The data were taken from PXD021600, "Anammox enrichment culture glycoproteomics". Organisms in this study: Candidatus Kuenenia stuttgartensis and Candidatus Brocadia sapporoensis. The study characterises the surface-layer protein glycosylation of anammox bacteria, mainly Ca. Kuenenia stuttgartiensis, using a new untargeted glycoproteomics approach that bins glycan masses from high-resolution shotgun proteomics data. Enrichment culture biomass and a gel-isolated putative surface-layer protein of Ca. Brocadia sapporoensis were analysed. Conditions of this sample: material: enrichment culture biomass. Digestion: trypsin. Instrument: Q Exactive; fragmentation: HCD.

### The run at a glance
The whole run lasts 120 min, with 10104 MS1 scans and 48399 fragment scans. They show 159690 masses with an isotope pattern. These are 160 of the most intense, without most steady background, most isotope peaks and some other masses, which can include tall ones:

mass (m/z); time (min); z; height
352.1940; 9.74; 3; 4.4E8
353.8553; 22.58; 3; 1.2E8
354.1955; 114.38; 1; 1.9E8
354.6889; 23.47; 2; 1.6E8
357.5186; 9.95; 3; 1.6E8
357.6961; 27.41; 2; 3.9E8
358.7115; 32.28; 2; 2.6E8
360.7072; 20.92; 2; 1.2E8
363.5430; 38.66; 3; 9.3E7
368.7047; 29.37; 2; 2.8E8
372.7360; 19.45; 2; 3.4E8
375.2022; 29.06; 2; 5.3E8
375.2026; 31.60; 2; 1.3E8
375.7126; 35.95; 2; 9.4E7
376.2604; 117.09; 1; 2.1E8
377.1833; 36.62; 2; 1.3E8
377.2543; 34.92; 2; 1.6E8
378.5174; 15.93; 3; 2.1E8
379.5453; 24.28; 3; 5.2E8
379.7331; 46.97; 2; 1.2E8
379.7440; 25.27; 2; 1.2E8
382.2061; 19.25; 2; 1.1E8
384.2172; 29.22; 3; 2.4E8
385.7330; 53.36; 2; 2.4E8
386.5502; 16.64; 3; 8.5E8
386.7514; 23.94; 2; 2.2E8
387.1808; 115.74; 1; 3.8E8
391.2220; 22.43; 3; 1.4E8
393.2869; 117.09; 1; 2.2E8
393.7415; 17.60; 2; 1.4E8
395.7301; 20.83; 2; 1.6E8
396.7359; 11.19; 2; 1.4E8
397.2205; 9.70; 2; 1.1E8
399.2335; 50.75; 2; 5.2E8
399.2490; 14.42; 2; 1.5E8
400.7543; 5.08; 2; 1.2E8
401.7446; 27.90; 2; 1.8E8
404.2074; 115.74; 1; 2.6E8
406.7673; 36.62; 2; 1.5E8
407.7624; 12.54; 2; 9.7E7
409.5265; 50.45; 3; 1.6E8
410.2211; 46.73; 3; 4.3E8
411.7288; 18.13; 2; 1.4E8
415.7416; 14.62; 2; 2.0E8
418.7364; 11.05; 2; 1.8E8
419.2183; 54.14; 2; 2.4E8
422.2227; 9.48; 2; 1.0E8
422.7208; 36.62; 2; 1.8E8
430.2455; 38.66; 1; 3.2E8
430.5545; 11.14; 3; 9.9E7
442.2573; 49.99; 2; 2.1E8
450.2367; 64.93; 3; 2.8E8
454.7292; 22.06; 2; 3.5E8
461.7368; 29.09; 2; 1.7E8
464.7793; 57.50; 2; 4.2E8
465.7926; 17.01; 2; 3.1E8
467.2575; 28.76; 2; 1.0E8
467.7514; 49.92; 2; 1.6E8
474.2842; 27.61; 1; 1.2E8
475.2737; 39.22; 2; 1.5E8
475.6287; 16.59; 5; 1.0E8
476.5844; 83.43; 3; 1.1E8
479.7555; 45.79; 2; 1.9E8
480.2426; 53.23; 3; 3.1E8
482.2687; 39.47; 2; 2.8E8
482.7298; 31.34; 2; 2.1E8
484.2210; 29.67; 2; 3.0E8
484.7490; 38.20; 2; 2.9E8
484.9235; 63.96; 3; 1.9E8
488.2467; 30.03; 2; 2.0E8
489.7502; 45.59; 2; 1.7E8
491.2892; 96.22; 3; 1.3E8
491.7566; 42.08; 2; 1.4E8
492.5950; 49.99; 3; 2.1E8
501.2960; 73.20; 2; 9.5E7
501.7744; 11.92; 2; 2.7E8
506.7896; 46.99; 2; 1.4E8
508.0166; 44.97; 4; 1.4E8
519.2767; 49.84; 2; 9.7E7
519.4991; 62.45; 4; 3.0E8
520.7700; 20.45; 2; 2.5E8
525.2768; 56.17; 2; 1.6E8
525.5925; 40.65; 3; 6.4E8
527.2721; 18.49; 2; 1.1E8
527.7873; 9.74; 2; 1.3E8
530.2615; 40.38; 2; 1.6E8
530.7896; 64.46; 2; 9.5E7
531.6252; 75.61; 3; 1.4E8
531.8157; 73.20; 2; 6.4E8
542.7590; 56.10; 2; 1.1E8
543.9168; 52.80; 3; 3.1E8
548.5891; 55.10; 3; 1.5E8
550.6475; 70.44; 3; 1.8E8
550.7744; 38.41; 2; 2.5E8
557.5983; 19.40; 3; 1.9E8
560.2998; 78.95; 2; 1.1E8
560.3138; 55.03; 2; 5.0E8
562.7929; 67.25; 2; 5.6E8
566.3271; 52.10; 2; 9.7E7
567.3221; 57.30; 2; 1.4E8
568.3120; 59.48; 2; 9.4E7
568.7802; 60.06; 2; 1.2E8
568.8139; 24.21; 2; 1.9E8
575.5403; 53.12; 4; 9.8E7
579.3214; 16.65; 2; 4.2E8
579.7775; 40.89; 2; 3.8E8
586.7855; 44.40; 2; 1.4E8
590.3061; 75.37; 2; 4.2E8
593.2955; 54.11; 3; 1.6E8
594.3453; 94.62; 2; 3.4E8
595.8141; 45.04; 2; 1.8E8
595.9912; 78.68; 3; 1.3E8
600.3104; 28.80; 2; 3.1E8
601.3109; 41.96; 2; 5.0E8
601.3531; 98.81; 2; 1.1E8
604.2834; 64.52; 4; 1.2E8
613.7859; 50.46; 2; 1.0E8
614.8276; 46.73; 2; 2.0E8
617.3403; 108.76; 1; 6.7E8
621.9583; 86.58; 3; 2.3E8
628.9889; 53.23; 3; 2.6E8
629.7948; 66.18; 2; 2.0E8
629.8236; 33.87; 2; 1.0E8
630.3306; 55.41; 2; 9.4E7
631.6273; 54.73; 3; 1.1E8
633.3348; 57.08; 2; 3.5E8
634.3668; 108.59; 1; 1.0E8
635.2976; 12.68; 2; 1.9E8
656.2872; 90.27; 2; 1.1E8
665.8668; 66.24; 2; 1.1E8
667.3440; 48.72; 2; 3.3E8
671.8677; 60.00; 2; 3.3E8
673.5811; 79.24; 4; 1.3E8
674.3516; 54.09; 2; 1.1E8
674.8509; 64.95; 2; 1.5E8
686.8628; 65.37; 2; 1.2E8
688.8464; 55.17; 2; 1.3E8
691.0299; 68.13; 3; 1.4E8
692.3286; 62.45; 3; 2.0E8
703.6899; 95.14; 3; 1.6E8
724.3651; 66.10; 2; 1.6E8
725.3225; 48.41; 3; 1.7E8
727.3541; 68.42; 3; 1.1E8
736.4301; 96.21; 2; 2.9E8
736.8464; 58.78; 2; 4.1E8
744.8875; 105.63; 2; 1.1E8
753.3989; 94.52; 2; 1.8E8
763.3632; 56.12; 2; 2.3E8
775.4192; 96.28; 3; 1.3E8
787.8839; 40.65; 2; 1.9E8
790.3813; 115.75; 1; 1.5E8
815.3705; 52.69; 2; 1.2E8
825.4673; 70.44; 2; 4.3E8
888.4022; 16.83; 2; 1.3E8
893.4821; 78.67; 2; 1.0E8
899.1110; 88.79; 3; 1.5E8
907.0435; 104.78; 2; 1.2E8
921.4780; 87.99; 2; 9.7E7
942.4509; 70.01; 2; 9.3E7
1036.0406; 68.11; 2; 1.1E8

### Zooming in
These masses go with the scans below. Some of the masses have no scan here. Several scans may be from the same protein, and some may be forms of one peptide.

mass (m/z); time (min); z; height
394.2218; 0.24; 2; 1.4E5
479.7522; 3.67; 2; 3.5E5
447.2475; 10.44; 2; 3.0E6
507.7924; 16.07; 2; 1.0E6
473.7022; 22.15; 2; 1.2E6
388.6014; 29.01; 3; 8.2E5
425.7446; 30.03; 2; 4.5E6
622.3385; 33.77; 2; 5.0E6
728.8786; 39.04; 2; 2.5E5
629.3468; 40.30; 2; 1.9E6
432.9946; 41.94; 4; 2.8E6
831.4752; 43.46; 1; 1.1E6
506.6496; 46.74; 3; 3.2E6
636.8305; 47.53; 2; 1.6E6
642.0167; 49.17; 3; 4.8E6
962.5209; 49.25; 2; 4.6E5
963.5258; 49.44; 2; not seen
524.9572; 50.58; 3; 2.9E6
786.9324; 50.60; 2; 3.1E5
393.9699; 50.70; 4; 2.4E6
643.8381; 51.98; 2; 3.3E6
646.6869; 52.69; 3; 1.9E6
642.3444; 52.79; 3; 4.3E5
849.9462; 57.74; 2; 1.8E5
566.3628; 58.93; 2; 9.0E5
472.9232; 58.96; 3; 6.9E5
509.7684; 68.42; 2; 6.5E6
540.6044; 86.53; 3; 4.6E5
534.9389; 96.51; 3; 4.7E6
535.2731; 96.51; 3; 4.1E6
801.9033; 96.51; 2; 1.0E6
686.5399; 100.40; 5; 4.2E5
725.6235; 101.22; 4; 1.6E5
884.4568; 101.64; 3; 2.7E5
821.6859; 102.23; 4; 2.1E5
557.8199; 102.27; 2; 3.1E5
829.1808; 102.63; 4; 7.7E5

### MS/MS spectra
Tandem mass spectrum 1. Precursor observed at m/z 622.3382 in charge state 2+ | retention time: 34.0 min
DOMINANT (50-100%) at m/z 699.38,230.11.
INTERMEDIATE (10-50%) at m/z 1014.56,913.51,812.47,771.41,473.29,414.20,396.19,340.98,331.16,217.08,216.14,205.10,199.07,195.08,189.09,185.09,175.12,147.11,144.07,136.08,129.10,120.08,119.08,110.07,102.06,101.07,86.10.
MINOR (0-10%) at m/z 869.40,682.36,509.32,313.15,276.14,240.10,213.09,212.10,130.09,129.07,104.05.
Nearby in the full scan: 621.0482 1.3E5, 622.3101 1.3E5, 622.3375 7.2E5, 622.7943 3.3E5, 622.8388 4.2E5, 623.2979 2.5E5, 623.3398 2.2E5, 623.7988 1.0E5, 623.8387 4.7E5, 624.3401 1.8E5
Peaks accounted for:
175.12,y(1)
473.29,y(4)
699.38,y(6)
812.47,y(7)
913.51,y(8)
1014.56,y(9)
230.11,b(2)
331.16,b(3)
682.36,y(6)-NH3
212.10,b(2)-H2O
213.09,b(2)-NH3
313.15,b(3)-H2O
414.20,b(4)-H2O
86.10,imm(L/I)
101.07,imm(Q)
102.06,imm(E)
Matches:
#1 TQTTIPEQGIR [very high]
Protein: Putative NAD(P) oxidoreductase, FAD-containing subunit (KsCSTR_29670, Q1Q5P1, Kuenenia stuttgartiensis)

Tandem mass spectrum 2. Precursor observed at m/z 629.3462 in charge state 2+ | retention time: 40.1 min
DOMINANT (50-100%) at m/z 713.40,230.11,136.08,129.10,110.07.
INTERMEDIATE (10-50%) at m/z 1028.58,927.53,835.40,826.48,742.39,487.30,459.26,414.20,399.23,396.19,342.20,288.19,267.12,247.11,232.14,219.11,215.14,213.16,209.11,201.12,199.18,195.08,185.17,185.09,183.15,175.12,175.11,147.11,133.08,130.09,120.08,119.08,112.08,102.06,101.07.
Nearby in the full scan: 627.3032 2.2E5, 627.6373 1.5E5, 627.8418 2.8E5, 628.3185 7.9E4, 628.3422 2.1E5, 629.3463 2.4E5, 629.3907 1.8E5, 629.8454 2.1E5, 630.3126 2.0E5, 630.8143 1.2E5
Relative to scan 1, the neutral mass is about 14.02 Da heavier. Shared peaks include scan 1's b(2) and y(1). Moved by the same mass: that scan's y(6) to 713.40, y(7) to 826.48, y(8) to 927.53, y(9) to 1028.58.
Peaks accounted for:
175.12,y(1)
713.40,y(6)
826.48,y(7)
927.53,y(8)
1028.58,y(9)
230.11,b(2)
414.20,b(4)-H2O
101.07,imm(Q)
Matches:
#1 TQTTIPE[Methyl]QGIR [low]
#2 TQTTIPEQGIR[Methyl] [very low]
Protein: Putative NAD(P) oxidoreductase, FAD-containing subunit (KsCSTR_29670, Q1Q5P1, Kuenenia stuttgartiensis), if the peptide is right

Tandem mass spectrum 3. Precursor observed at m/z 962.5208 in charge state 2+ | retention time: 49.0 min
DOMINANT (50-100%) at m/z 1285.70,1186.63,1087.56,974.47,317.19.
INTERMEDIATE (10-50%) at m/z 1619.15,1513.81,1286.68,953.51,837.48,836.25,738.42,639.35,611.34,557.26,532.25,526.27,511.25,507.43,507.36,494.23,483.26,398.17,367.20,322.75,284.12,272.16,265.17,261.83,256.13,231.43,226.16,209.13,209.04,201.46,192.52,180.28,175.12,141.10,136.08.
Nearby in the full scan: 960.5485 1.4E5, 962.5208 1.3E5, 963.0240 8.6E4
Peaks accounted for:
175.12,y(1)
317.19,y(3)
974.47,y(11)
1087.56,y(12)
1186.63,y(13)
1285.70,y(14)
226.16,b(2)
526.27,b(5)
639.35,b(6)
738.42,b(7)
837.48,b(8)
209.13,b(2)-NH3
265.17,b(3)-H2O
953.51,p-H2O 2+
284.12,int. PGE
398.17,int. PGEN
511.25,int. PGENI
Matches:
#1 KPGENIVVIGGGNSAVDAAR [high]
Protein: Putative NAD(P) oxidoreductase, FAD-containing subunit (KsCSTR_29670, Q1Q5P1, Kuenenia stuttgartiensis)

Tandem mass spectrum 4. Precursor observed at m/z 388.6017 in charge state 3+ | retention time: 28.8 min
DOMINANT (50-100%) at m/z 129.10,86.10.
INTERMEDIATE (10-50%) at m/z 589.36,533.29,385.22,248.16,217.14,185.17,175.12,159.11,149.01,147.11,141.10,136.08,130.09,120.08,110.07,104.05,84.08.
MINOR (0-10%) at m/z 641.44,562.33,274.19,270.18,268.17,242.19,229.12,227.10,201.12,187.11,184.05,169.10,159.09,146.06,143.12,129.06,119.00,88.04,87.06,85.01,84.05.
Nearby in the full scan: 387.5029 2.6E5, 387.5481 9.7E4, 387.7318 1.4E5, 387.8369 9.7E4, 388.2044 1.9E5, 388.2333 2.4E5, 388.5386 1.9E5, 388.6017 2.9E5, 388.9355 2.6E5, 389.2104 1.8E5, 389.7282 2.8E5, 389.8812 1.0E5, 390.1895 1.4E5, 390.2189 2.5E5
Peaks accounted for:
147.11,y(1)
641.44,y(6)
242.19,b(2)
129.10,y(1)-H2O
130.09,y(1)-NH3
268.17,int. PAV
270.18,int. AVV
84.08,imm(K-NH3)
86.10,imm(L/I)
Matches:
#1 IKIPAPAVVKK [low]
Protein: Putative NAD(P) oxidoreductase, FAD-containing subunit (KsCSTR_29670, Q1Q5P1, Kuenenia stuttgartiensis), if the peptide is right

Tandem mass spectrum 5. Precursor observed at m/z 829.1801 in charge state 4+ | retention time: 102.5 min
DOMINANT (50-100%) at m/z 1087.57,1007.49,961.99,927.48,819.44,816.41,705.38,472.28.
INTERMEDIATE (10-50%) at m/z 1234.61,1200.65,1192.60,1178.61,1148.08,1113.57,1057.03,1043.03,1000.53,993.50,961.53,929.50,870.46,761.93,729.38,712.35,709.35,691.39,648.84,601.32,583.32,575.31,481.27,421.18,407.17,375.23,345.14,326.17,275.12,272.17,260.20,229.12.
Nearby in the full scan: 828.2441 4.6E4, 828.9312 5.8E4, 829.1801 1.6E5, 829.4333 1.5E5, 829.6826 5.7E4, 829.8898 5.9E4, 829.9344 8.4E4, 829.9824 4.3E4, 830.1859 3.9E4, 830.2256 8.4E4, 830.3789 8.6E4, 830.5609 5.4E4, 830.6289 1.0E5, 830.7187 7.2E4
Peaks accounted for:
260.20,y(2)
375.23,y(3)
472.28,y(4)
601.32,y(5)
729.38,y(6)
816.41,y(7)
929.50,y(8)
1000.53,y(9)
1087.57,y(10)
1200.65,y(11)
961.53,b(8)
481.27,b(8) 2+
575.31,b(10) 2+
648.84,b(11) 2+
705.38,b(12) 2+
761.93,b(13) 2+
819.44,b(14) 2+
927.48,b(16) 2+
1007.49,b(17) 2+
1057.03,b(18) 2+
1113.57,b(19) 2+
1192.60,b(21) 2+
583.32,y(5)-H2O
712.35,y(6)-NH3
1148.08,b(20)-H2O 2+
229.12,int. ID
326.17,int. IPD
345.14,int. SQE
Matches:
#1 RRPEPIPDSTFIIDTDC[Carbamidomethyl]VISAISQEPDLK at M+1 [very high]
Protein: Putative NAD(P) oxidoreductase, FAD-containing subunit (KsCSTR_29670, Q1Q5P1, Kuenenia stuttgartiensis)

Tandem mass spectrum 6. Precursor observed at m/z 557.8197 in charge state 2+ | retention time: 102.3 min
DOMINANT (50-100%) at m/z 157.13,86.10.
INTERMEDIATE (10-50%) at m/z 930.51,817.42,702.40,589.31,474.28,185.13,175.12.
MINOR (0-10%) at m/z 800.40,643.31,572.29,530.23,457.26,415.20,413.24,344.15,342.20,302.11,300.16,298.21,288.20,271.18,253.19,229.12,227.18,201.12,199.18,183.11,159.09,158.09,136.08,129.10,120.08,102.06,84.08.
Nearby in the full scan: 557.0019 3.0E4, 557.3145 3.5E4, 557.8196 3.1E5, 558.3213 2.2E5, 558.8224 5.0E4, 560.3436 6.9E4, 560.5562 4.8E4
Peaks accounted for:
175.12,y(1)
288.20,y(2)
474.28,y(3)
589.31,y(4)
702.40,y(5)
817.42,y(6)
930.51,y(7)
185.13,b(2)
298.21,b(3)
413.24,b(4)
158.09,y(1)-NH3
271.18,y(2)-NH3
457.26,y(3)-NH3
572.29,y(4)-NH3
800.40,y(6)-NH3
157.13,a(2)
199.18,int. LL-CO
201.12,int. LD-CO
227.18,int. LL
229.12,int. LD
302.11,int. DW
342.20,int. LLD
344.15,int. DLD
415.20,int. LDW
530.23,int. DLDW
86.10,imm(L/I)
159.09,imm(W)
Matches:
#1 ALLDLDWLR [very high]
Protein: Putative NAD(P) oxidoreductase, FAD-containing subunit (KsCSTR_29670, Q1Q5P1, Kuenenia stuttgartiensis)

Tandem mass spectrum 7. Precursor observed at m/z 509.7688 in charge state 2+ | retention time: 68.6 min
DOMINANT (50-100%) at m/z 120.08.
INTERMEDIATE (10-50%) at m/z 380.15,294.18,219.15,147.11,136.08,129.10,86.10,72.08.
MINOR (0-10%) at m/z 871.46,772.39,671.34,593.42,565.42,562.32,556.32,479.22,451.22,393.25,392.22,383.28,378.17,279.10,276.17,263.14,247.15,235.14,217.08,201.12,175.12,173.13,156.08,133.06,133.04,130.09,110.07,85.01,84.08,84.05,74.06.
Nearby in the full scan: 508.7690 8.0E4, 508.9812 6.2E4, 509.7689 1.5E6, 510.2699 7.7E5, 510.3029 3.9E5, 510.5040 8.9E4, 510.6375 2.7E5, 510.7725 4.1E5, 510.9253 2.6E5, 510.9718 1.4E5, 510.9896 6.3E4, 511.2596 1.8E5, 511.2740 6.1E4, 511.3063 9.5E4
Peaks accounted for:
147.11,y(1)
294.18,y(2)
393.25,y(3)
556.32,y(4)
671.34,y(5)
772.39,y(6)
871.46,y(7)
247.15,b(2)
129.10,y(1)-H2O
130.09,y(1)-NH3
276.17,y(2)-H2O
219.15,a(2)
173.13,int. VT-CO
201.12,int. VT
217.08,int. TD
235.14,int. YV-CO
263.14,int. YV
279.10,int. DY
378.17,int. DYV
380.15,int. TDY
479.22,int. VTDY
72.08,imm(V)
74.06,imm(T)
84.08,imm(K-NH3)
120.08,imm(F)
136.08,imm(Y)
Matches:
#1 FVTDYVFK [very high]
Protein: Putative NAD(P) oxidoreductase, FAD-containing subunit (KsCSTR_29670, Q1Q5P1, Kuenenia stuttgartiensis)
Likely interfering peptide: LRIPIIC[Carbamidomethyl]TGLGSTK, 3+, precursor 510.30. Ions: b(3) 383.28, y(4) 392.22, y(6) 562.32, b(5) 593.42

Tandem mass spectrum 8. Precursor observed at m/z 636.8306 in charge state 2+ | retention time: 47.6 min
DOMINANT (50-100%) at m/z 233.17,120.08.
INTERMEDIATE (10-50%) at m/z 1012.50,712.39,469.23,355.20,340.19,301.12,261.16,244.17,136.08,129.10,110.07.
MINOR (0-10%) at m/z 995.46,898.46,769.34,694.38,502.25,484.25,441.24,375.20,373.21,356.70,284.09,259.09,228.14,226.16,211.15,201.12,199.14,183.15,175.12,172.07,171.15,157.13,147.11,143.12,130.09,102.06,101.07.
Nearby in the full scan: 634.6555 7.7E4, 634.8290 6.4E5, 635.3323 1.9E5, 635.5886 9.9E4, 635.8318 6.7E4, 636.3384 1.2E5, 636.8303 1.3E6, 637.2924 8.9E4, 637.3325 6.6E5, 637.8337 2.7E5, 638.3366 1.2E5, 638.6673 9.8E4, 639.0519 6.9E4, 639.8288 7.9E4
Peaks accounted for:
147.11,y(1)
244.17,y(2)
373.21,y(3)
502.25,y(4)
712.39,y(6)
356.70,y(6) 2+
898.46,y(8)
1012.50,y(9)
261.16,b(2)
375.20,b(3)
129.10,y(1)-H2O
130.09,y(1)-NH3
226.16,y(2)-H2O
355.20,y(3)-H2O
484.25,y(4)-H2O
694.38,y(6)-H2O
995.46,y(9)-NH3
233.17,a(2)
172.07,int. NG
183.15,int. PL-CO
211.15,int. PL
228.14,int. IN
259.09,int. EE
301.12,int. NGE
340.19,int. EPL
469.23,int. EPLE
102.06,imm(E)
120.08,imm(F)
Matches:
#1 FINGEPLEEPK [very high]
Protein: Putative NAD(P) oxidoreductase, FAD-containing subunit (KsCSTR_29670, Q1Q5P1, Kuenenia stuttgartiensis)

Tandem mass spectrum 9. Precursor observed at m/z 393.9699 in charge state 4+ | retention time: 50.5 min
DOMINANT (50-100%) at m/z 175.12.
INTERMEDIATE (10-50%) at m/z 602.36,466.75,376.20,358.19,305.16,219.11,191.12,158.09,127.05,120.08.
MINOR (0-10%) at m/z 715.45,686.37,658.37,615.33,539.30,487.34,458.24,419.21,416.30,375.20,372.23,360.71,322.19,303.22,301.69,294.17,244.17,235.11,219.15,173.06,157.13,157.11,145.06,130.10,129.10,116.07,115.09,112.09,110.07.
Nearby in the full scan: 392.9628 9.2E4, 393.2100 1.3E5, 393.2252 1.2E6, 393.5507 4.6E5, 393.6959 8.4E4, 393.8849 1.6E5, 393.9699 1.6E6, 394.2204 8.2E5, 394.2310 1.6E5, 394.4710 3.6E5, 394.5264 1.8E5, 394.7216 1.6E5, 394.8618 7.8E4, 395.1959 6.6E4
Peaks accounted for:
175.12,y(1)
303.22,y(2)
416.30,y(3)
487.34,y(4)
244.17,y(4) 2+
602.36,y(5)
301.69,y(5) 2+
715.45,y(6)
173.06,b(2)
157.11,y(1)-H2O
158.09,y(1)-NH3
145.06,a(2)
419.21,int. FDR
112.09,imm(R-NH3)
120.08,imm(F)
Matches:
#1 GDFDRPVAIDALKR [very high]
Protein: Putative NAD(P) oxidoreductase, FAD-containing subunit (KsCSTR_29670, Q1Q5P1, Kuenenia stuttgartiensis)

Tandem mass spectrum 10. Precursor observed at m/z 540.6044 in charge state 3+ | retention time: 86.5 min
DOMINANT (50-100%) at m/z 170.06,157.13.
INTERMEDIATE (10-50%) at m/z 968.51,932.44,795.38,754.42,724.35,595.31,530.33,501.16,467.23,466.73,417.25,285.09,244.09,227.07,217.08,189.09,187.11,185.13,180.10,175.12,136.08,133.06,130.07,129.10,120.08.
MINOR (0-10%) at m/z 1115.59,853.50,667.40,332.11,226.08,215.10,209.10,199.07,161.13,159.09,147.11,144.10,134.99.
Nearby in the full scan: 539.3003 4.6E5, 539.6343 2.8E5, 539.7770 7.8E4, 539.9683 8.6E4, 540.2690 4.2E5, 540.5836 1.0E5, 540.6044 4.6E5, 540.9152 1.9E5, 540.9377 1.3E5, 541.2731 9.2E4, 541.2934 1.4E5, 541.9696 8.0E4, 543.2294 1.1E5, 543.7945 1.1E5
Peaks accounted for:
175.12,y(1)
417.25,y(3)
530.33,y(4)
667.40,y(5)
754.42,y(6)
853.50,y(7)
968.51,y(8)
1115.59,y(9)
244.09,b(2)
226.08,b(2)-H2O
227.07,b(2)-NH3
120.08,imm(F)
Matches:
#1 DQIM[Oxidation]FDVSHILER at M+1 [very high]
Protein: Putative NAD(P) oxidoreductase, FAD-containing subunit (KsCSTR_29670, Q1Q5P1, Kuenenia stuttgartiensis)

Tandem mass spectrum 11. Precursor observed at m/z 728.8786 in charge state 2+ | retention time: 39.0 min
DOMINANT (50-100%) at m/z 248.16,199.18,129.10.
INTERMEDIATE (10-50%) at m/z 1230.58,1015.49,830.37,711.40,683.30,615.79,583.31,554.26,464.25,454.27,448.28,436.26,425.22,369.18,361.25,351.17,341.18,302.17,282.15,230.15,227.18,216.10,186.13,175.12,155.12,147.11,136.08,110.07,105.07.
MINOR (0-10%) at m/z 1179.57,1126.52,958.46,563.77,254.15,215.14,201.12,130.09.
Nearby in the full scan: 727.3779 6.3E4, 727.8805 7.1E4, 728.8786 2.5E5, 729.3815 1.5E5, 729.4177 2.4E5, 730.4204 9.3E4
Peaks accounted for:
175.12,y(1)
425.22,y(3)
554.26,y(4)
683.30,y(5)
830.37,y(6)
1015.49,y(8)
1230.58,y(10)
615.79,y(10) 2+
227.18,b(2)
1126.52,y(9)-NH3
563.77,y(9)-NH3 2+
199.18,a(2)
136.08,imm(Y)
Matches:
#1 LISQGKFEESYR [very high]
Protein: Putative NAD(P) oxidoreductase, FAD-containing subunit (KsCSTR_29670, Q1Q5P1, Kuenenia stuttgartiensis)

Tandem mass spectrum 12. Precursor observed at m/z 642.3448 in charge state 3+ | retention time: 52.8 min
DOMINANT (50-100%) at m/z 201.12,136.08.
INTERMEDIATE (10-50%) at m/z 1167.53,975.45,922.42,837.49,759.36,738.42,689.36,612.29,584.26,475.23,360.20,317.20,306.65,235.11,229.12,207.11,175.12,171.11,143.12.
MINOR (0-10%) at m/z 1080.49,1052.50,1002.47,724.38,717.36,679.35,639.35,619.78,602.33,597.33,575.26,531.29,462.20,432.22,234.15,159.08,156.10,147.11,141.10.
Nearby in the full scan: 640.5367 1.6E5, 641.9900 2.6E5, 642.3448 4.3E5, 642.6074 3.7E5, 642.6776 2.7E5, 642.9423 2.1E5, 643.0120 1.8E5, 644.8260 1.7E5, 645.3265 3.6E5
Against scan 3, this peptide measures about 0.99 Da heavier. Recurring here: that scan's b(6), b(7), b(8), y(1) and y(3). Shifted by that mass: scan 3's y(11) to 975.45.
Peaks accounted for:
175.12,y(1)
317.20,y(3)
432.22,y(4)
531.29,y(5)
602.33,y(6)
689.36,y(7)
975.45,y(11)
639.35,b(6)
738.42,b(7)
837.49,b(8)
Matches:
#1 KPGENIVVIGGGN[Deamidated]SAVDAAR [high]
Protein: Putative NAD(P) oxidoreductase, FAD-containing subunit (KsCSTR_29670, Q1Q5P1, Kuenenia stuttgartiensis)

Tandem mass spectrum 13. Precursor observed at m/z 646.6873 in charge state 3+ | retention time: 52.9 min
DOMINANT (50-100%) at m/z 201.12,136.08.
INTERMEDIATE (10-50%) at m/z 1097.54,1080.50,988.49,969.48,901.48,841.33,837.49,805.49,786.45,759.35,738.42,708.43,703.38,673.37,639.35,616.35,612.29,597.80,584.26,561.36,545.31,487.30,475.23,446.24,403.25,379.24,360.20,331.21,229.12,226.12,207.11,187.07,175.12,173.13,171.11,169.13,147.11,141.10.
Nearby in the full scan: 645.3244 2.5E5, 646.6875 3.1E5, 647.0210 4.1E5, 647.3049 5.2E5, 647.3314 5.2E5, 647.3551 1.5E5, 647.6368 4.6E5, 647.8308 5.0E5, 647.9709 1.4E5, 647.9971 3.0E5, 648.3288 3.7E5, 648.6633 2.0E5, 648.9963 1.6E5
Peaks accounted for: no ion series assigned
Matches: unknown

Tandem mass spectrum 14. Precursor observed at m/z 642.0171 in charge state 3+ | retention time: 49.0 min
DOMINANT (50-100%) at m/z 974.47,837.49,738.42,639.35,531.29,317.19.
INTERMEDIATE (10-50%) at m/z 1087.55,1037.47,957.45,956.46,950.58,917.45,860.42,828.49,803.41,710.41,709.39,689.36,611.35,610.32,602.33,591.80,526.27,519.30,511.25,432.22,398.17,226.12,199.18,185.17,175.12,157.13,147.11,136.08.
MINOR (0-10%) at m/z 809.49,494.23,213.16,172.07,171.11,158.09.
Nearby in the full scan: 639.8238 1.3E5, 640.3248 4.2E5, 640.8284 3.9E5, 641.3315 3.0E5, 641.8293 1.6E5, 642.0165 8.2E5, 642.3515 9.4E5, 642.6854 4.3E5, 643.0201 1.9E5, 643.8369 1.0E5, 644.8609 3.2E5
The same neutral mass as scan 3, in a different charge state and at about the same time. The peaks in common include scan 3's b(5), b(6), b(7), b(8), y(1), y(3), y(11) and y(12).
Peaks accounted for:
175.12,y(1)
317.19,y(3)
432.22,y(4)
531.29,y(5)
602.33,y(6)
689.36,y(7)
803.41,y(8)
860.42,y(9)
917.45,y(10)
974.47,y(11)
1087.55,y(12)
526.27,b(5)
639.35,b(6)
738.42,b(7)
837.49,b(8)
158.09,y(1)-NH3
956.46,y(11)-H2O
957.45,y(11)-NH3
611.35,a(6)
809.49,a(8)
171.11,int. IG
172.07,int. GN
185.17,int. IV-CO
213.16,int. IV
398.17,int. PGEN
511.25,int. PGENI
610.32,int. PGENIV
Matches:
#1 KPGENIVVIGGGNSAVDAAR [very high]
Protein: Putative NAD(P) oxidoreductase, FAD-containing subunit (KsCSTR_29670, Q1Q5P1, Kuenenia stuttgartiensis)

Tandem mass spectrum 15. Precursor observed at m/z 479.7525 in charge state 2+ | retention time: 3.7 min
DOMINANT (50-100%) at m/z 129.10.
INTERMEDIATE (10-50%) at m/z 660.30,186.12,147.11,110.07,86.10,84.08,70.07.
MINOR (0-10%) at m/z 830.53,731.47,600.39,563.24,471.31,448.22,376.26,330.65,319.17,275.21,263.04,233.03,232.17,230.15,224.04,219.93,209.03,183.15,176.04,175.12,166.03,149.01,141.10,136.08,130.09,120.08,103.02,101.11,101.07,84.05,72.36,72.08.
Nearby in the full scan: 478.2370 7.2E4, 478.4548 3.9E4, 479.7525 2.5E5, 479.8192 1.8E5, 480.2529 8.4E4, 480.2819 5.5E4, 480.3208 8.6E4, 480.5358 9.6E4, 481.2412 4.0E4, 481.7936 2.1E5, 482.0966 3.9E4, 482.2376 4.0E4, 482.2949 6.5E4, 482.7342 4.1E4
Peaks accounted for:
175.12,y(1)
319.17,y(3)
448.22,y(4)
563.24,y(5)
660.30,y(6)
330.65,y(6) 2+
70.07,imm(P)
84.05,imm(E-H2O)
84.08,imm(K-NH3)
86.10,imm(L/I)
101.11,imm(K)
Matches:
#1 LGKPDESGR [very high]
Protein: Putative NAD(P) oxidoreductase, FAD-containing subunit (KsCSTR_29670, Q1Q5P1, Kuenenia stuttgartiensis)

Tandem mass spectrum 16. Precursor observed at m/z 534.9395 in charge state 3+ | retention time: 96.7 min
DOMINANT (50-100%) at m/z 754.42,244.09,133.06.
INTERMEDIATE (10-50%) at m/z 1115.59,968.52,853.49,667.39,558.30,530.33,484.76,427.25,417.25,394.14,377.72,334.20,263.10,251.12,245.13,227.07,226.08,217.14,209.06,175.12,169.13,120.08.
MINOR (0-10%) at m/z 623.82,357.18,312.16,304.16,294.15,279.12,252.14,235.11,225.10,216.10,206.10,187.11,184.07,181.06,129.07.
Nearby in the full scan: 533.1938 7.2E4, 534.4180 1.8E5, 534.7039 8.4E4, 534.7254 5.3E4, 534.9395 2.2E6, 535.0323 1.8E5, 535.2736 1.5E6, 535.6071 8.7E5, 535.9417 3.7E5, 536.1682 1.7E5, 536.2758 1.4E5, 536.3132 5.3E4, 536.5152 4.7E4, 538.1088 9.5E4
Peaks accounted for:
175.12,y(1)
304.16,y(2)
417.25,y(3)
530.33,y(4)
667.39,y(5)
334.20,y(5) 2+
754.42,y(6)
377.72,y(6) 2+
853.49,y(7)
427.25,y(7) 2+
968.52,y(8)
484.76,y(8) 2+
1115.59,y(9)
558.30,y(9) 2+
623.82,y(10) 2+
244.09,b(2)
357.18,b(3)
226.08,b(2)-H2O
227.07,b(2)-NH3
216.10,a(2)
187.11,int. VS
217.14,int. IM-CO
225.10,int. SH
235.11,int. FD-CO
245.13,int. IM
251.12,int. MF-CO
263.10,int. FD
279.12,int. MF
394.14,int. MFD
120.08,imm(F)
Matches:
#1 DQIMFDVSHILER [very high]
Protein: Putative NAD(P) oxidoreductase, FAD-containing subunit (KsCSTR_29670, Q1Q5P1, Kuenenia stuttgartiensis)

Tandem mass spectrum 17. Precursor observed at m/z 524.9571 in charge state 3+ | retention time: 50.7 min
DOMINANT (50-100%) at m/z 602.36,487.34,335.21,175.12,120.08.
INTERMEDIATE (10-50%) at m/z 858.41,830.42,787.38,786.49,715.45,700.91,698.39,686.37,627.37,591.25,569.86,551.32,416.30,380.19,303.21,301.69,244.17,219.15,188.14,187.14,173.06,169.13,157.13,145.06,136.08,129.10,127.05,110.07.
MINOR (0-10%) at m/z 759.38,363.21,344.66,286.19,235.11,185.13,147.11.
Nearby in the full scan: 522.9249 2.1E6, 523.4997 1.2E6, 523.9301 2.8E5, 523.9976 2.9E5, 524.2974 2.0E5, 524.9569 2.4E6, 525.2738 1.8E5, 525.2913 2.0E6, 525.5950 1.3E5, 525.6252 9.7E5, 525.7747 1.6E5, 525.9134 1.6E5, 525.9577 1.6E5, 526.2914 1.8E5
The same neutral mass as scan 9, at another charge and at about the same time. The peaks in common include that scan's y(1), y(2), y(3), y(4), y(4) 2+, y(5), y(5) 2+ and y(6).
Peaks accounted for:
175.12,y(1)
303.21,y(2)
416.30,y(3)
487.34,y(4)
244.17,y(4) 2+
602.36,y(5)
301.69,y(5) 2+
715.45,y(6)
786.49,y(7)
569.86,y(10) 2+
627.37,y(11) 2+
700.91,y(12) 2+
173.06,b(2)
591.25,b(5)
344.66,b(6) 2+
787.38,b(7)
858.41,b(8)
286.19,y(2)-NH3
145.06,a(2)
759.38,a(7)
830.42,a(8)
157.13,int. AI-CO
185.13,int. AI
120.08,imm(F)
Matches:
#1 GDFDRPVAIDALKR [very high]
Protein: Putative NAD(P) oxidoreductase, FAD-containing subunit (KsCSTR_29670, Q1Q5P1, Kuenenia stuttgartiensis)

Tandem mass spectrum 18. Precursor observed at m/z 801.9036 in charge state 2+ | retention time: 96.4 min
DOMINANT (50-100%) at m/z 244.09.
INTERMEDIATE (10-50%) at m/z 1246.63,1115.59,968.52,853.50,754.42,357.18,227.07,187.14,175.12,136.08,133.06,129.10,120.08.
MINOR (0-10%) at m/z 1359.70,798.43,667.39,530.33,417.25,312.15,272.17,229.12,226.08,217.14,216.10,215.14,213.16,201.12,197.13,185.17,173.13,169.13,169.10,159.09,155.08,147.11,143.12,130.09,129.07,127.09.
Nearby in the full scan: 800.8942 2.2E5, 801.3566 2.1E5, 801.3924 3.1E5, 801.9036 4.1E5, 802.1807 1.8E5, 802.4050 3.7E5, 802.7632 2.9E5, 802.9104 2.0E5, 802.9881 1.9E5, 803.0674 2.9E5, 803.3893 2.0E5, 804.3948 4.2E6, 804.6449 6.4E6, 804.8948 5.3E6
Same neutral mass as scan 16, in a different charge state and at about the same time. The peaks in common include that scan's y(1), y(3), y(4), y(5), y(6), y(7), y(8) and y(9).
Peaks accounted for:
175.12,y(1)
417.25,y(3)
530.33,y(4)
667.39,y(5)
754.42,y(6)
853.50,y(7)
968.52,y(8)
1115.59,y(9)
1246.63,y(10)
1359.70,y(11)
244.09,b(2)
357.18,b(3)
226.08,b(2)-H2O
227.07,b(2)-NH3
216.10,a(2)
120.08,imm(F)
Matches:
#1 DQIMFDVSHILER [very high]
Protein: Putative NAD(P) oxidoreductase, FAD-containing subunit (KsCSTR_29670, Q1Q5P1, Kuenenia stuttgartiensis)

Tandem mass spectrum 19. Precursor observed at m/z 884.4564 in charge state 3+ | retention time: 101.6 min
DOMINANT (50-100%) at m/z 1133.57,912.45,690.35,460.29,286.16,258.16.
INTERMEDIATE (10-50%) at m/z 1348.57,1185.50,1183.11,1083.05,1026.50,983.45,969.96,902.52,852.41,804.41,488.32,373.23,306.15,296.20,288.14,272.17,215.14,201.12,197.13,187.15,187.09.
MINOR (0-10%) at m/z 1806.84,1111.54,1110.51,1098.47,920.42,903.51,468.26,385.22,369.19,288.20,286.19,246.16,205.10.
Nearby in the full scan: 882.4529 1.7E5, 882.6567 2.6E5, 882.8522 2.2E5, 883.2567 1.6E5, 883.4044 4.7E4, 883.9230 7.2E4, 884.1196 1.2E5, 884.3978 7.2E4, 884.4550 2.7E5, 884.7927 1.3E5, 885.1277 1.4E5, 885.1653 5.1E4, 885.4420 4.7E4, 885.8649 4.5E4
Peaks accounted for:
288.20,y(2)
460.29,y(4)
1110.51,y(9)
690.35,y(11) 2+
804.41,y(13) 2+
912.45,y(15) 2+
969.96,y(16) 2+
1026.50,y(17) 2+
1083.05,y(18) 2+
1133.57,y(19) 2+
1183.11,y(20) 2+
286.16,b(2)
385.22,b(3)
468.26,b(4)-H2O
258.16,a(2)
187.15,int. TL-CO
197.13,int. TL-H2O
201.12,int. VT
215.14,int. TL
Matches:
#1 VWVTLLDSEIDLREENYDATLR at M+1 [very high]
Protein: Putative NAD(P) oxidoreductase, FAD-containing subunit (KsCSTR_29670, Q1Q5P1, Kuenenia stuttgartiensis)

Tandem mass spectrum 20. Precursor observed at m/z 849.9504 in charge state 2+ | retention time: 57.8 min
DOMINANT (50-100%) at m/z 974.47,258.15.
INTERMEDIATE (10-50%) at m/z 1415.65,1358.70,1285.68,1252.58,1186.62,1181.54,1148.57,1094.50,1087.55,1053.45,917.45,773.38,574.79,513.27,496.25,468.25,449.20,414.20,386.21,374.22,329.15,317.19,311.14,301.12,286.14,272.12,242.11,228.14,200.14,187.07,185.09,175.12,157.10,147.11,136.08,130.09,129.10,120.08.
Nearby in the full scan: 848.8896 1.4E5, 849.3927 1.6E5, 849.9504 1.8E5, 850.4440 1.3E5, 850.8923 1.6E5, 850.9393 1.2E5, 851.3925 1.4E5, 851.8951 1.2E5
Against scan 3, the neutral mass is about 225.14 Da lighter. The peaks in common include scan 3's y(1), y(3), y(11), y(12), y(13) and y(14). Shifted by that mass: scan 3's b(5) to 301.12 (b(3) here), b(7) to 513.27 (b(5) here).
Peaks accounted for:
175.12,y(1)
317.19,y(3)
917.45,y(10)
974.47,y(11)
1087.55,y(12)
1186.62,y(13)
1285.68,y(14)
187.07,b(2)
301.12,b(3)
414.20,b(4)
513.27,b(5)
386.21,a(4)
228.14,int. IGG
258.15,int. SAV
286.14,int. AVD
Matches:
#1 GENIVVIGGGNSAVDAAR [very high]
Protein: Putative NAD(P) oxidoreductase, FAD-containing subunit (KsCSTR_29670, Q1Q5P1, Kuenenia stuttgartiensis)

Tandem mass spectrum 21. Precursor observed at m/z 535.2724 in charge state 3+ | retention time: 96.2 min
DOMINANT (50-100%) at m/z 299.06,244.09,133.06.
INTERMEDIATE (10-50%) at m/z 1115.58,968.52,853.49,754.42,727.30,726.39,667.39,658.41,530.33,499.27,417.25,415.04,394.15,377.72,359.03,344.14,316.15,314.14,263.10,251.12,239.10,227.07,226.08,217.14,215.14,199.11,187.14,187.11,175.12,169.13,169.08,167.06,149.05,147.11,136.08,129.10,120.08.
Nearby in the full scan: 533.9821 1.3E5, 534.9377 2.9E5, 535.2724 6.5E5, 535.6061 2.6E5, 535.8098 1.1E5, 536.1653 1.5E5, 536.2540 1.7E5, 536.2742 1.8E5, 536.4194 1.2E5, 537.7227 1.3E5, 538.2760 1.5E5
Peaks accounted for:
175.12,y(1)
417.25,y(3)
530.33,y(4)
667.39,y(5)
754.42,y(6)
377.72,y(6) 2+
853.49,y(7)
968.52,y(8)
1115.58,y(9)
244.09,b(2)
226.08,b(2)-H2O
227.07,b(2)-NH3
394.15,int. MFD
120.08,imm(F)
Matches:
#1 DQIMFDVSHILER at M+1 [very high]
Protein: Putative NAD(P) oxidoreductase, FAD-containing subunit (KsCSTR_29670, Q1Q5P1, Kuenenia stuttgartiensis)

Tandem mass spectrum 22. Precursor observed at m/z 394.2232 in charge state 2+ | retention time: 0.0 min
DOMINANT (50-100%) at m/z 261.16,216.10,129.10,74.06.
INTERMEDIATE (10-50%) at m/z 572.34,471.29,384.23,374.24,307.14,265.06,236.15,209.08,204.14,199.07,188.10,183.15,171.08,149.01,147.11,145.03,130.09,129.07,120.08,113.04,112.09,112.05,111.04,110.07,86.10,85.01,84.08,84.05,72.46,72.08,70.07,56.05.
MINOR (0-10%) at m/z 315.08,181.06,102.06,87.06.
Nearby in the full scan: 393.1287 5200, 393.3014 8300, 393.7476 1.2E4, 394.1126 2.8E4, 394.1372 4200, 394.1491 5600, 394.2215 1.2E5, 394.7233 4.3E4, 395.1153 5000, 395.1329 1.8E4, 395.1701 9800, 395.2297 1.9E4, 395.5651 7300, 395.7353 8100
Peaks accounted for:
147.11,y(1)
204.14,y(2)
261.16,y(3)
374.24,y(4)
471.29,y(5)
236.15,y(5) 2+
572.34,y(6)
216.10,b(2)
129.10,y(1)-H2O
130.09,y(1)-NH3
199.07,b(2)-NH3
74.06,a(1)
188.10,a(2)
70.07,imm(P)
84.08,imm(K-NH3)
86.10,imm(L/I)
87.06,imm(N)
Matches:
#1 TNTPIGGK [high]
Protein: Putative NAD(P) oxidoreductase, FAD-containing subunit (KsCSTR_29670, Q1Q5P1, Kuenenia stuttgartiensis)

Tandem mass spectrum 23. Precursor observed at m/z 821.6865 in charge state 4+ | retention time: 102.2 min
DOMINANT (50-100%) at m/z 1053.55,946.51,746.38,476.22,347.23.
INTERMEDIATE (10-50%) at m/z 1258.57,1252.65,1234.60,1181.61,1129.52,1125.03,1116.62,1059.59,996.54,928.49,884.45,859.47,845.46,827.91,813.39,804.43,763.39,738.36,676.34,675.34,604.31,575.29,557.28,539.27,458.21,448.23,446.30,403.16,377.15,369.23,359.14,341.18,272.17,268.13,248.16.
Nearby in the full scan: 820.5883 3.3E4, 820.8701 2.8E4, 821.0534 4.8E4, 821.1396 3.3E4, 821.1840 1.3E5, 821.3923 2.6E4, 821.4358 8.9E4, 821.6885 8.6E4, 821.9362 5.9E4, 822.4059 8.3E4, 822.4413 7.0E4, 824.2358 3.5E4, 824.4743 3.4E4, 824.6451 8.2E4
Peaks accounted for:
604.31,y(5)
675.34,y(6)
859.47,y(8)
996.54,y(9)
1053.55,y(10)
1181.61,y(11)
1252.65,y(12)
763.39,y(14) 2+
827.91,y(15) 2+
884.45,y(16) 2+
746.38,b(8)
845.46,b(9)
946.51,b(10)
1059.59,b(11)
1116.62,b(12)
928.49,b(10)-H2O
403.16,int. IEC[Carbamidomethyl]
676.34,y(6) isotope
Matches:
#1 KGIFAGGDVTLGPSTIIEC[Carbamidomethyl]IAQGHLAANSIDR at M+2 [high]
Protein: Putative NAD(P) oxidoreductase, FAD-containing subunit (KsCSTR_29670, Q1Q5P1, Kuenenia stuttgartiensis)

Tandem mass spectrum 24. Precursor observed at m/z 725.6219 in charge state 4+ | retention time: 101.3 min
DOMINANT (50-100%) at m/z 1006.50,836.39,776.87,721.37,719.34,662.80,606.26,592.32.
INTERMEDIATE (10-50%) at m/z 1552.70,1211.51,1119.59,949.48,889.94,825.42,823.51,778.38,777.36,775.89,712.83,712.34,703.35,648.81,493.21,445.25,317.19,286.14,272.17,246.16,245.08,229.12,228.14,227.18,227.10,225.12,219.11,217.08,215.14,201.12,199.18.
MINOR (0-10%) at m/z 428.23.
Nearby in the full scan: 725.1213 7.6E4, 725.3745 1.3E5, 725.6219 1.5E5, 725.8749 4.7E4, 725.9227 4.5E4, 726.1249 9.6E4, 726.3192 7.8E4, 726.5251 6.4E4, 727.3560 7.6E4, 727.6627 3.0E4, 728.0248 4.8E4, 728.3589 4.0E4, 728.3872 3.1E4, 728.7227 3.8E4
Peaks accounted for:
246.16,y(2)
317.19,y(3)
445.25,y(4)
592.32,y(5)
721.37,y(6)
836.39,y(7)
949.48,y(8)
1006.50,y(9)
1119.59,y(10)
227.18,b(2)
719.34,b(12) 2+
775.89,b(13) 2+
825.42,b(14) 2+
889.94,b(15) 2+
428.23,y(4)-NH3
703.35,y(6)-H2O
199.18,a(2)
201.12,int. DL-CO
217.08,int. DE-CO
227.10,int. PE
229.12,int. DL
245.08,int. DE
286.14,int. GLD
Matches:
#1 LLPEHEREGNFDLVELGLDEFQAAR at M+2 [very high]
Protein: Putative NAD(P) oxidoreductase, FAD-containing subunit (KsCSTR_29670, Q1Q5P1, Kuenenia stuttgartiensis)

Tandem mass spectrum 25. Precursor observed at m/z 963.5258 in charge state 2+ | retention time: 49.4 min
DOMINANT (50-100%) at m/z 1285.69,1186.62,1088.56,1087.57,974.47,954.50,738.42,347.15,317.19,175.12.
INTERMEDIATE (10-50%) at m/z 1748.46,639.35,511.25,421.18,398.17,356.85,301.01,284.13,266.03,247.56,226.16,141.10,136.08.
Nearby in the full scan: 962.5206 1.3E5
Peaks accounted for:
175.12,y(1)
317.19,y(3)
974.47,y(11)
1186.62,y(13)
1285.69,y(14)
226.16,b(2)
639.35,b(6)
738.42,b(7)
284.13,int. PGE
398.17,int. PGEN
Matches:
#1 KPGENIVVIGGGNSAVDAAR at M+2 [high]
Protein: Putative NAD(P) oxidoreductase, FAD-containing subunit (KsCSTR_29670, Q1Q5P1, Kuenenia stuttgartiensis)

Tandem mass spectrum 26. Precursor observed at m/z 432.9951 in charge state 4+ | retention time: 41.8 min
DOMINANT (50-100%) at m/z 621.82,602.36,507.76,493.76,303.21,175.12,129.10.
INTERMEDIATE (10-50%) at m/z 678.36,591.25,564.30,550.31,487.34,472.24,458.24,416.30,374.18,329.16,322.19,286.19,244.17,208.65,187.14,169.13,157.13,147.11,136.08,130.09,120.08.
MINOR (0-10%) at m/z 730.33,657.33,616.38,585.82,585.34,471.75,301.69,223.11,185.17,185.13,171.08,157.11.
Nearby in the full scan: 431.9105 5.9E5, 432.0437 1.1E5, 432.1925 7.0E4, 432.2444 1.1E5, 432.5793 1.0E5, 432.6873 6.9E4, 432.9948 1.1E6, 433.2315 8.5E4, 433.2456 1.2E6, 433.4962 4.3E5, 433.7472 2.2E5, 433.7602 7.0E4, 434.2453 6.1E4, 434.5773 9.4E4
Compared with scan 9, this peptide measures about 156.10 Da heavier. Shared peaks include that scan's y(1), y(2), y(3), y(4), y(4) 2+, y(5) and y(5) 2+. Shifted by that mass: that scan's b(2) to 329.16 (b(3) here).
Peaks accounted for:
175.12,y(1)
303.21,y(2)
416.30,y(3)
208.65,y(3) 2+
487.34,y(4)
244.17,y(4) 2+
602.36,y(5)
301.69,y(5) 2+
329.16,b(3)
591.25,b(5)
374.18,b(6) 2+
472.24,b(8) 2+
507.76,b(9) 2+
564.30,b(10) 2+
621.82,b(11) 2+
657.33,b(12) 2+
157.11,y(1)-H2O
286.19,y(2)-NH3
585.34,y(5)-NH3
730.33,b(6)-NH3
157.13,int. AI-CO
185.13,int. AI
120.08,imm(F)
Matches:
#1 RGDFDRPVAIDALKR [very high]
Protein: Putative NAD(P) oxidoreductase, FAD-containing subunit (KsCSTR_29670, Q1Q5P1, Kuenenia stuttgartiensis)

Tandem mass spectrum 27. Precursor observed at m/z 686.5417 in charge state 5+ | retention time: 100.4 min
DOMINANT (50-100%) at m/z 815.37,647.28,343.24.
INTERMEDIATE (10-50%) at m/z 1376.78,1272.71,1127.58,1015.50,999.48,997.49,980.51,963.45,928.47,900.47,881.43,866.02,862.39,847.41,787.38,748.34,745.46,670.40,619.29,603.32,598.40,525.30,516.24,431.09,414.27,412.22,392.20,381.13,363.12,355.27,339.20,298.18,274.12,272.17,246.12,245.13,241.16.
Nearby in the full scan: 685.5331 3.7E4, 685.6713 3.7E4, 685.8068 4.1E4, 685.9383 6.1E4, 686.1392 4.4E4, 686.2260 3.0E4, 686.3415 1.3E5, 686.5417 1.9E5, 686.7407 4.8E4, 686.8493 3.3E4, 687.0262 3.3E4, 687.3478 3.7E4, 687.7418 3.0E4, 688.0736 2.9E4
Peaks accounted for:
343.24,y(3)
414.27,y(4)
598.40,y(6)
745.46,y(7)
1272.71,y(12)
516.24,b(4)
647.28,b(5)
815.37,b(7)
928.47,b(8)
1015.50,b(9)
997.49,b(9)-H2O
619.29,a(5)
787.38,a(7)
900.47,a(8)
339.20,int. AAPV
Matches:
#1 TREEMPALSWEVEEAEHEGVSFHFLAAPVK at M+3 [high]
Protein: Putative NAD(P) oxidoreductase, FAD-containing subunit (KsCSTR_29670, Q1Q5P1, Kuenenia stuttgartiensis)

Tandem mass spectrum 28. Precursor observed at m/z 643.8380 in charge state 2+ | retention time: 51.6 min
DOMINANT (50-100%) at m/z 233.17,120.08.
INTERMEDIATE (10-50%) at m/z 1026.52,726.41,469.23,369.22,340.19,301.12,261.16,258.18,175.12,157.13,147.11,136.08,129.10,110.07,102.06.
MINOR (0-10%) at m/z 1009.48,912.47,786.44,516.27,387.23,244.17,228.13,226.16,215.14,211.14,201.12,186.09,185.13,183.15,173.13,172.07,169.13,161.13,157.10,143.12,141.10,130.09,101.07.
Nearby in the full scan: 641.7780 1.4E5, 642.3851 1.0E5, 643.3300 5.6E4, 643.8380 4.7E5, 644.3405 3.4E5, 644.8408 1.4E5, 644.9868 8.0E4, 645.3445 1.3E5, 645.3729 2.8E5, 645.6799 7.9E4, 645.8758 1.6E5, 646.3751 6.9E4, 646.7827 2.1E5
Compared with scan 8, the neutral mass is about 14.01 Da heavier. The peaks in common include that scan's b(2), y(1) and y(2). Moved by the same mass: that scan's y(3) to 387.23, y(4) to 516.27, y(6) to 726.41, y(8) to 912.47, y(9) to 1026.52.
Peaks accounted for:
147.11,y(1)
244.17,y(2)
387.23,y(3)
516.27,y(4)
726.41,y(6)
912.47,y(8)
1026.52,y(9)
261.16,b(2)
129.10,y(1)-H2O
130.09,y(1)-NH3
226.16,y(2)-H2O
369.22,y(3)-H2O
233.17,a(2)
172.07,int. NG
183.15,int. PL-CO
211.14,int. PL
228.13,int. IN
301.12,int. NGE
340.19,int. EPL
469.23,int. EPLE
102.06,imm(E)
120.08,imm(F)
Matches:
#1 FINGEPLEE[Methyl]PK [high]
Protein: Putative NAD(P) oxidoreductase, FAD-containing subunit (KsCSTR_29670, Q1Q5P1, Kuenenia stuttgartiensis)

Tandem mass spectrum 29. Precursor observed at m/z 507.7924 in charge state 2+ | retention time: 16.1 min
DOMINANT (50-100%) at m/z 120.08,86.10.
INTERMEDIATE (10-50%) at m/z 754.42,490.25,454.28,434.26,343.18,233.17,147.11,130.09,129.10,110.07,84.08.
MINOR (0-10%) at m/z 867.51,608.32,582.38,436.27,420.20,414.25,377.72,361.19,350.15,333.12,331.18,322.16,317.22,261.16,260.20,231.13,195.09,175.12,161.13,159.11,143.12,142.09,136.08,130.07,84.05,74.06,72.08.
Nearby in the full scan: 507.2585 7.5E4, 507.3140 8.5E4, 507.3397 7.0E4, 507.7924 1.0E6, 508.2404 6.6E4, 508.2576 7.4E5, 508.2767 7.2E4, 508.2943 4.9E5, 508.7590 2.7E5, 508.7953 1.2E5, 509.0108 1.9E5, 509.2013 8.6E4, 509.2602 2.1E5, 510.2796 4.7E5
Peaks accounted for:
147.11,y(1)
260.20,y(2)
317.22,y(3)
454.28,y(4)
582.38,y(5)
754.42,y(7)
377.72,y(7) 2+
867.51,y(8)
434.26,y(8) 2+
261.16,b(2)
129.10,y(1)-H2O
130.09,y(1)-NH3
436.27,y(4)-H2O
233.17,a(2)
195.09,int. HG
84.08,imm(K-NH3)
86.10,imm(L/I)
110.07,imm(H)
120.08,imm(F)
Matches:
#1 FLGDKHGLK [very high]
Protein: Putative NAD(P) oxidoreductase, FAD-containing subunit (KsCSTR_29670, Q1Q5P1, Kuenenia stuttgartiensis)

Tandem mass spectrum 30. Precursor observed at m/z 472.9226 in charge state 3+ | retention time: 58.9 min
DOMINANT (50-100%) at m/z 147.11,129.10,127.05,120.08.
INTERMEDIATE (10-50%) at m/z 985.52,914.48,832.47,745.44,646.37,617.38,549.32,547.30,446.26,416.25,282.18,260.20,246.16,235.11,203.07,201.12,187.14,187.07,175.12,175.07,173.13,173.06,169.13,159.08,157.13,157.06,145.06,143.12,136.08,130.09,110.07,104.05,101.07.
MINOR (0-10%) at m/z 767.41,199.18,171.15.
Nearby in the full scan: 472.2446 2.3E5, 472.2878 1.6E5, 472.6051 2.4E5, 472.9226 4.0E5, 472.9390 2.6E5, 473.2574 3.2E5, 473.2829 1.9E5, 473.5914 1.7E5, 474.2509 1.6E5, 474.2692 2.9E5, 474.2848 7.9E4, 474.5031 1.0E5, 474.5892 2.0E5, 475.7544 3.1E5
Relative to scan 17, this peptide measures about 156.10 Da lighter. Recurring here: scan 17's b(2). Shifted by that mass, divided by the ion's charge: that scan's y(2) to 147.11 (y(1) here), y(3) to 260.20 (y(2) here), y(5) to 446.26 (y(4) here), y(11) 2+ to 549.32 (y(10) 2+ here).
Peaks accounted for:
147.11,y(1)
260.20,y(2)
446.26,y(4)
549.32,y(10) 2+
173.06,b(2)
129.10,y(1)-H2O
130.09,y(1)-NH3
145.06,a(2)
120.08,imm(F)
Matches:
#1 GDFDRPVAIDALK [high]
Protein: Putative NAD(P) oxidoreductase, FAD-containing subunit (KsCSTR_29670, Q1Q5P1, Kuenenia stuttgartiensis)

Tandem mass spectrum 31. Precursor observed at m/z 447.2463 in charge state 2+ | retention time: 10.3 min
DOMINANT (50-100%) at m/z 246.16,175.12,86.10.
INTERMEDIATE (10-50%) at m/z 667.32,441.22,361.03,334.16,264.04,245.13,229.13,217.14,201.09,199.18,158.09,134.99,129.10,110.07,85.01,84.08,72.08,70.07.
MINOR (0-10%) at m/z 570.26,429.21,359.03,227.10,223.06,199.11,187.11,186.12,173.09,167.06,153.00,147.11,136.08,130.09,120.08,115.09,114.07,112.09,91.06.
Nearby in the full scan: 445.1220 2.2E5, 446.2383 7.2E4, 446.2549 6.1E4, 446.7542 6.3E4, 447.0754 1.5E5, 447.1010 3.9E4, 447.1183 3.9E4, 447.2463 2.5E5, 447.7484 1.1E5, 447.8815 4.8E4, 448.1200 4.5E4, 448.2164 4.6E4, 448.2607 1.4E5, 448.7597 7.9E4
Peaks accounted for:
175.12,y(1)
441.22,y(3)
570.26,y(4)
667.32,y(5)
334.16,y(5) 2+
158.09,y(1)-NH3
199.18,a(2)
70.07,imm(P)
86.10,imm(L/I)
110.07,imm(H)
112.09,imm(R-NH3)
Matches:
#1 LLPEHER [moderate]
Protein: Putative NAD(P) oxidoreductase, FAD-containing subunit (KsCSTR_29670, Q1Q5P1, Kuenenia stuttgartiensis), if the peptide is right

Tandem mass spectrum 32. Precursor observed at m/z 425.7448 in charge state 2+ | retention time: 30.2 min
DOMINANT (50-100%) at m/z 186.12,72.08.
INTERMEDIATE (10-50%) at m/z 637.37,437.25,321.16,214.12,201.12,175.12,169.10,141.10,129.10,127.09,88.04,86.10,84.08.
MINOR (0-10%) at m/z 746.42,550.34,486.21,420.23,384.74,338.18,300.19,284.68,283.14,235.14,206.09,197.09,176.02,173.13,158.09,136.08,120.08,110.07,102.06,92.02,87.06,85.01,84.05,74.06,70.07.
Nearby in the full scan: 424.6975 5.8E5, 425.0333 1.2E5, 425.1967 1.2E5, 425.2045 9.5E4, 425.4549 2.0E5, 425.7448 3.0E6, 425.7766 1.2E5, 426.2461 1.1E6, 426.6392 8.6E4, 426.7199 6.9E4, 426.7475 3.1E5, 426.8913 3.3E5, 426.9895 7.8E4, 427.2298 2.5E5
Peaks accounted for:
175.12,y(1)
338.18,y(2)
437.25,y(3)
550.34,y(4)
637.37,y(5)
214.12,b(2)
158.09,y(1)-NH3
321.16,y(2)-NH3
420.23,y(3)-NH3
197.09,b(2)-NH3
283.14,b(3)-H2O
87.06,a(1)
186.12,a(2)
173.13,int. SI-CO
201.12,int. SI
300.19,int. VSI
72.08,imm(V)
86.10,imm(L/I)
136.08,imm(Y)
Matches:
#1 NVSIVYR [very high]
Protein: Putative NAD(P) oxidoreductase, FAD-containing subunit (KsCSTR_29670, Q1Q5P1, Kuenenia stuttgartiensis)

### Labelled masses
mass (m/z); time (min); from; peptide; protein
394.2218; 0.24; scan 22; TNTPIGGK; Putative NAD(P) oxidoreductase, FAD-containing subunit (Q1Q5P1)
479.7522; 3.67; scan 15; LGKPDESGR; Putative NAD(P) oxidoreductase, FAD-containing subunit (Q1Q5P1)
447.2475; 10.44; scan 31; LLPEHER (uncertain); Putative NAD(P) oxidoreductase, FAD-containing subunit (Q1Q5P1), if the peptide is right
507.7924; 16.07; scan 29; FLGDKHGLK; Putative NAD(P) oxidoreductase, FAD-containing subunit (Q1Q5P1)
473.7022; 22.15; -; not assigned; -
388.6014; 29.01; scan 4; IKIPAPAVVKK (only a guess); Putative NAD(P) oxidoreductase, FAD-containing subunit (Q1Q5P1), if the peptide is right
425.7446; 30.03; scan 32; NVSIVYR; Putative NAD(P) oxidoreductase, FAD-containing subunit (Q1Q5P1)
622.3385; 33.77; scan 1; TQTTIPEQGIR; Putative NAD(P) oxidoreductase, FAD-containing subunit (Q1Q5P1)
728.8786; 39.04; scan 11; LISQGKFEESYR; Putative NAD(P) oxidoreductase, FAD-containing subunit (Q1Q5P1)
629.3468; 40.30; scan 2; TQTTIPE[Methyl]QGIR (uncertain); Putative NAD(P) oxidoreductase, FAD-containing subunit (Q1Q5P1), if the peptide is right
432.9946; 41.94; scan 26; RGDFDRPVAIDALKR; Putative NAD(P) oxidoreductase, FAD-containing subunit (Q1Q5P1)
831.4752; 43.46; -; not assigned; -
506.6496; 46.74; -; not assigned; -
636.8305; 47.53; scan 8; FINGEPLEEPK; Putative NAD(P) oxidoreductase, FAD-containing subunit (Q1Q5P1)
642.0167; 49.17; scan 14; KPGENIVVIGGGNSAVDAAR; Putative NAD(P) oxidoreductase, FAD-containing subunit (Q1Q5P1)
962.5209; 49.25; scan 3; KPGENIVVIGGGNSAVDAAR; Putative NAD(P) oxidoreductase, FAD-containing subunit (Q1Q5P1)
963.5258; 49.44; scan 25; KPGENIVVIGGGNSAVDAAR at M+2; Putative NAD(P) oxidoreductase, FAD-containing subunit (Q1Q5P1)
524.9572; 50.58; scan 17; GDFDRPVAIDALKR; Putative NAD(P) oxidoreductase, FAD-containing subunit (Q1Q5P1)
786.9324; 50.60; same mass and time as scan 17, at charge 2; GDFDRPVAIDALKR; Putative NAD(P) oxidoreductase, FAD-containing subunit (Q1Q5P1)
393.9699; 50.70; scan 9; GDFDRPVAIDALKR; Putative NAD(P) oxidoreductase, FAD-containing subunit (Q1Q5P1)
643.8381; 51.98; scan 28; FINGEPLEE[Methyl]PK; Putative NAD(P) oxidoreductase, FAD-containing subunit (Q1Q5P1)
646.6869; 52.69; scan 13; not assigned; -
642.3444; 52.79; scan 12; KPGENIVVIGGGN[Deamidated]SAVDAAR; Putative NAD(P) oxidoreductase, FAD-containing subunit (Q1Q5P1)
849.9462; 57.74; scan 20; GENIVVIGGGNSAVDAAR; Putative NAD(P) oxidoreductase, FAD-containing subunit (Q1Q5P1)
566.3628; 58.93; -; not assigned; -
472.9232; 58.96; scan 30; GDFDRPVAIDALK; Putative NAD(P) oxidoreductase, FAD-containing subunit (Q1Q5P1)
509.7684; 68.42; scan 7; FVTDYVFK; Putative NAD(P) oxidoreductase, FAD-containing subunit (Q1Q5P1)
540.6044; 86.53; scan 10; DQIM[Oxidation]FDVSHILER at M+1; Putative NAD(P) oxidoreductase, FAD-containing subunit (Q1Q5P1)
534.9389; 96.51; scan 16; DQIMFDVSHILER; Putative NAD(P) oxidoreductase, FAD-containing subunit (Q1Q5P1)
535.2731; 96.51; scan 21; DQIMFDVSHILER at M+1; Putative NAD(P) oxidoreductase, FAD-containing subunit (Q1Q5P1)
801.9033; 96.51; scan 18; DQIMFDVSHILER; Putative NAD(P) oxidoreductase, FAD-containing subunit (Q1Q5P1)
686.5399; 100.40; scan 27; TREEMPALSWEVEEAEHEGVSFHFLAAPVK at M+3; Putative NAD(P) oxidoreductase, FAD-containing subunit (Q1Q5P1)
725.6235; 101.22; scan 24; LLPEHEREGNFDLVELGLDEFQAAR at M+2; Putative NAD(P) oxidoreductase, FAD-containing subunit (Q1Q5P1)
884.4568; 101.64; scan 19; VWVTLLDSEIDLREENYDATLR at M+1; Putative NAD(P) oxidoreductase, FAD-containing subunit (Q1Q5P1)
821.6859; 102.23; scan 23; KGIFAGGDVTLGPSTIIEC[Carbamidomethyl]IAQGHLAANSIDR at M+2; Putative NAD(P) oxidoreductase, FAD-containing subunit (Q1Q5P1)
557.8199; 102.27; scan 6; ALLDLDWLR; Putative NAD(P) oxidoreductase, FAD-containing subunit (Q1Q5P1)
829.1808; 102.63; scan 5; RRPEPIPDSTFIIDTDC[Carbamidomethyl]VISAISQEPDLK at M+1; Putative NAD(P) oxidoreductase, FAD-containing subunit (Q1Q5P1)

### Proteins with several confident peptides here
- Scans 1, 3, 5, 6, 7, 8, 9, 10, 11, 12, 14, 15, 16, 17, 18, 19, 20, 21, 22, 23, 24, 25, 26, 27, 28, 29, 30 and 32: 20 peptides of Putative NAD(P) oxidoreductase, FAD-containing subunit (KsCSTR_29670, Q1Q5P1, Kuenenia stuttgartiensis). These scans cover residues 2-21, 42-53, 79-101, 166-178, 184-191, 246-265, 273-279, 281-310, 328-374, 392-434, 437-458 and 463-487 of its 581 residues. Scans 2, 4 and 31 may belong here too.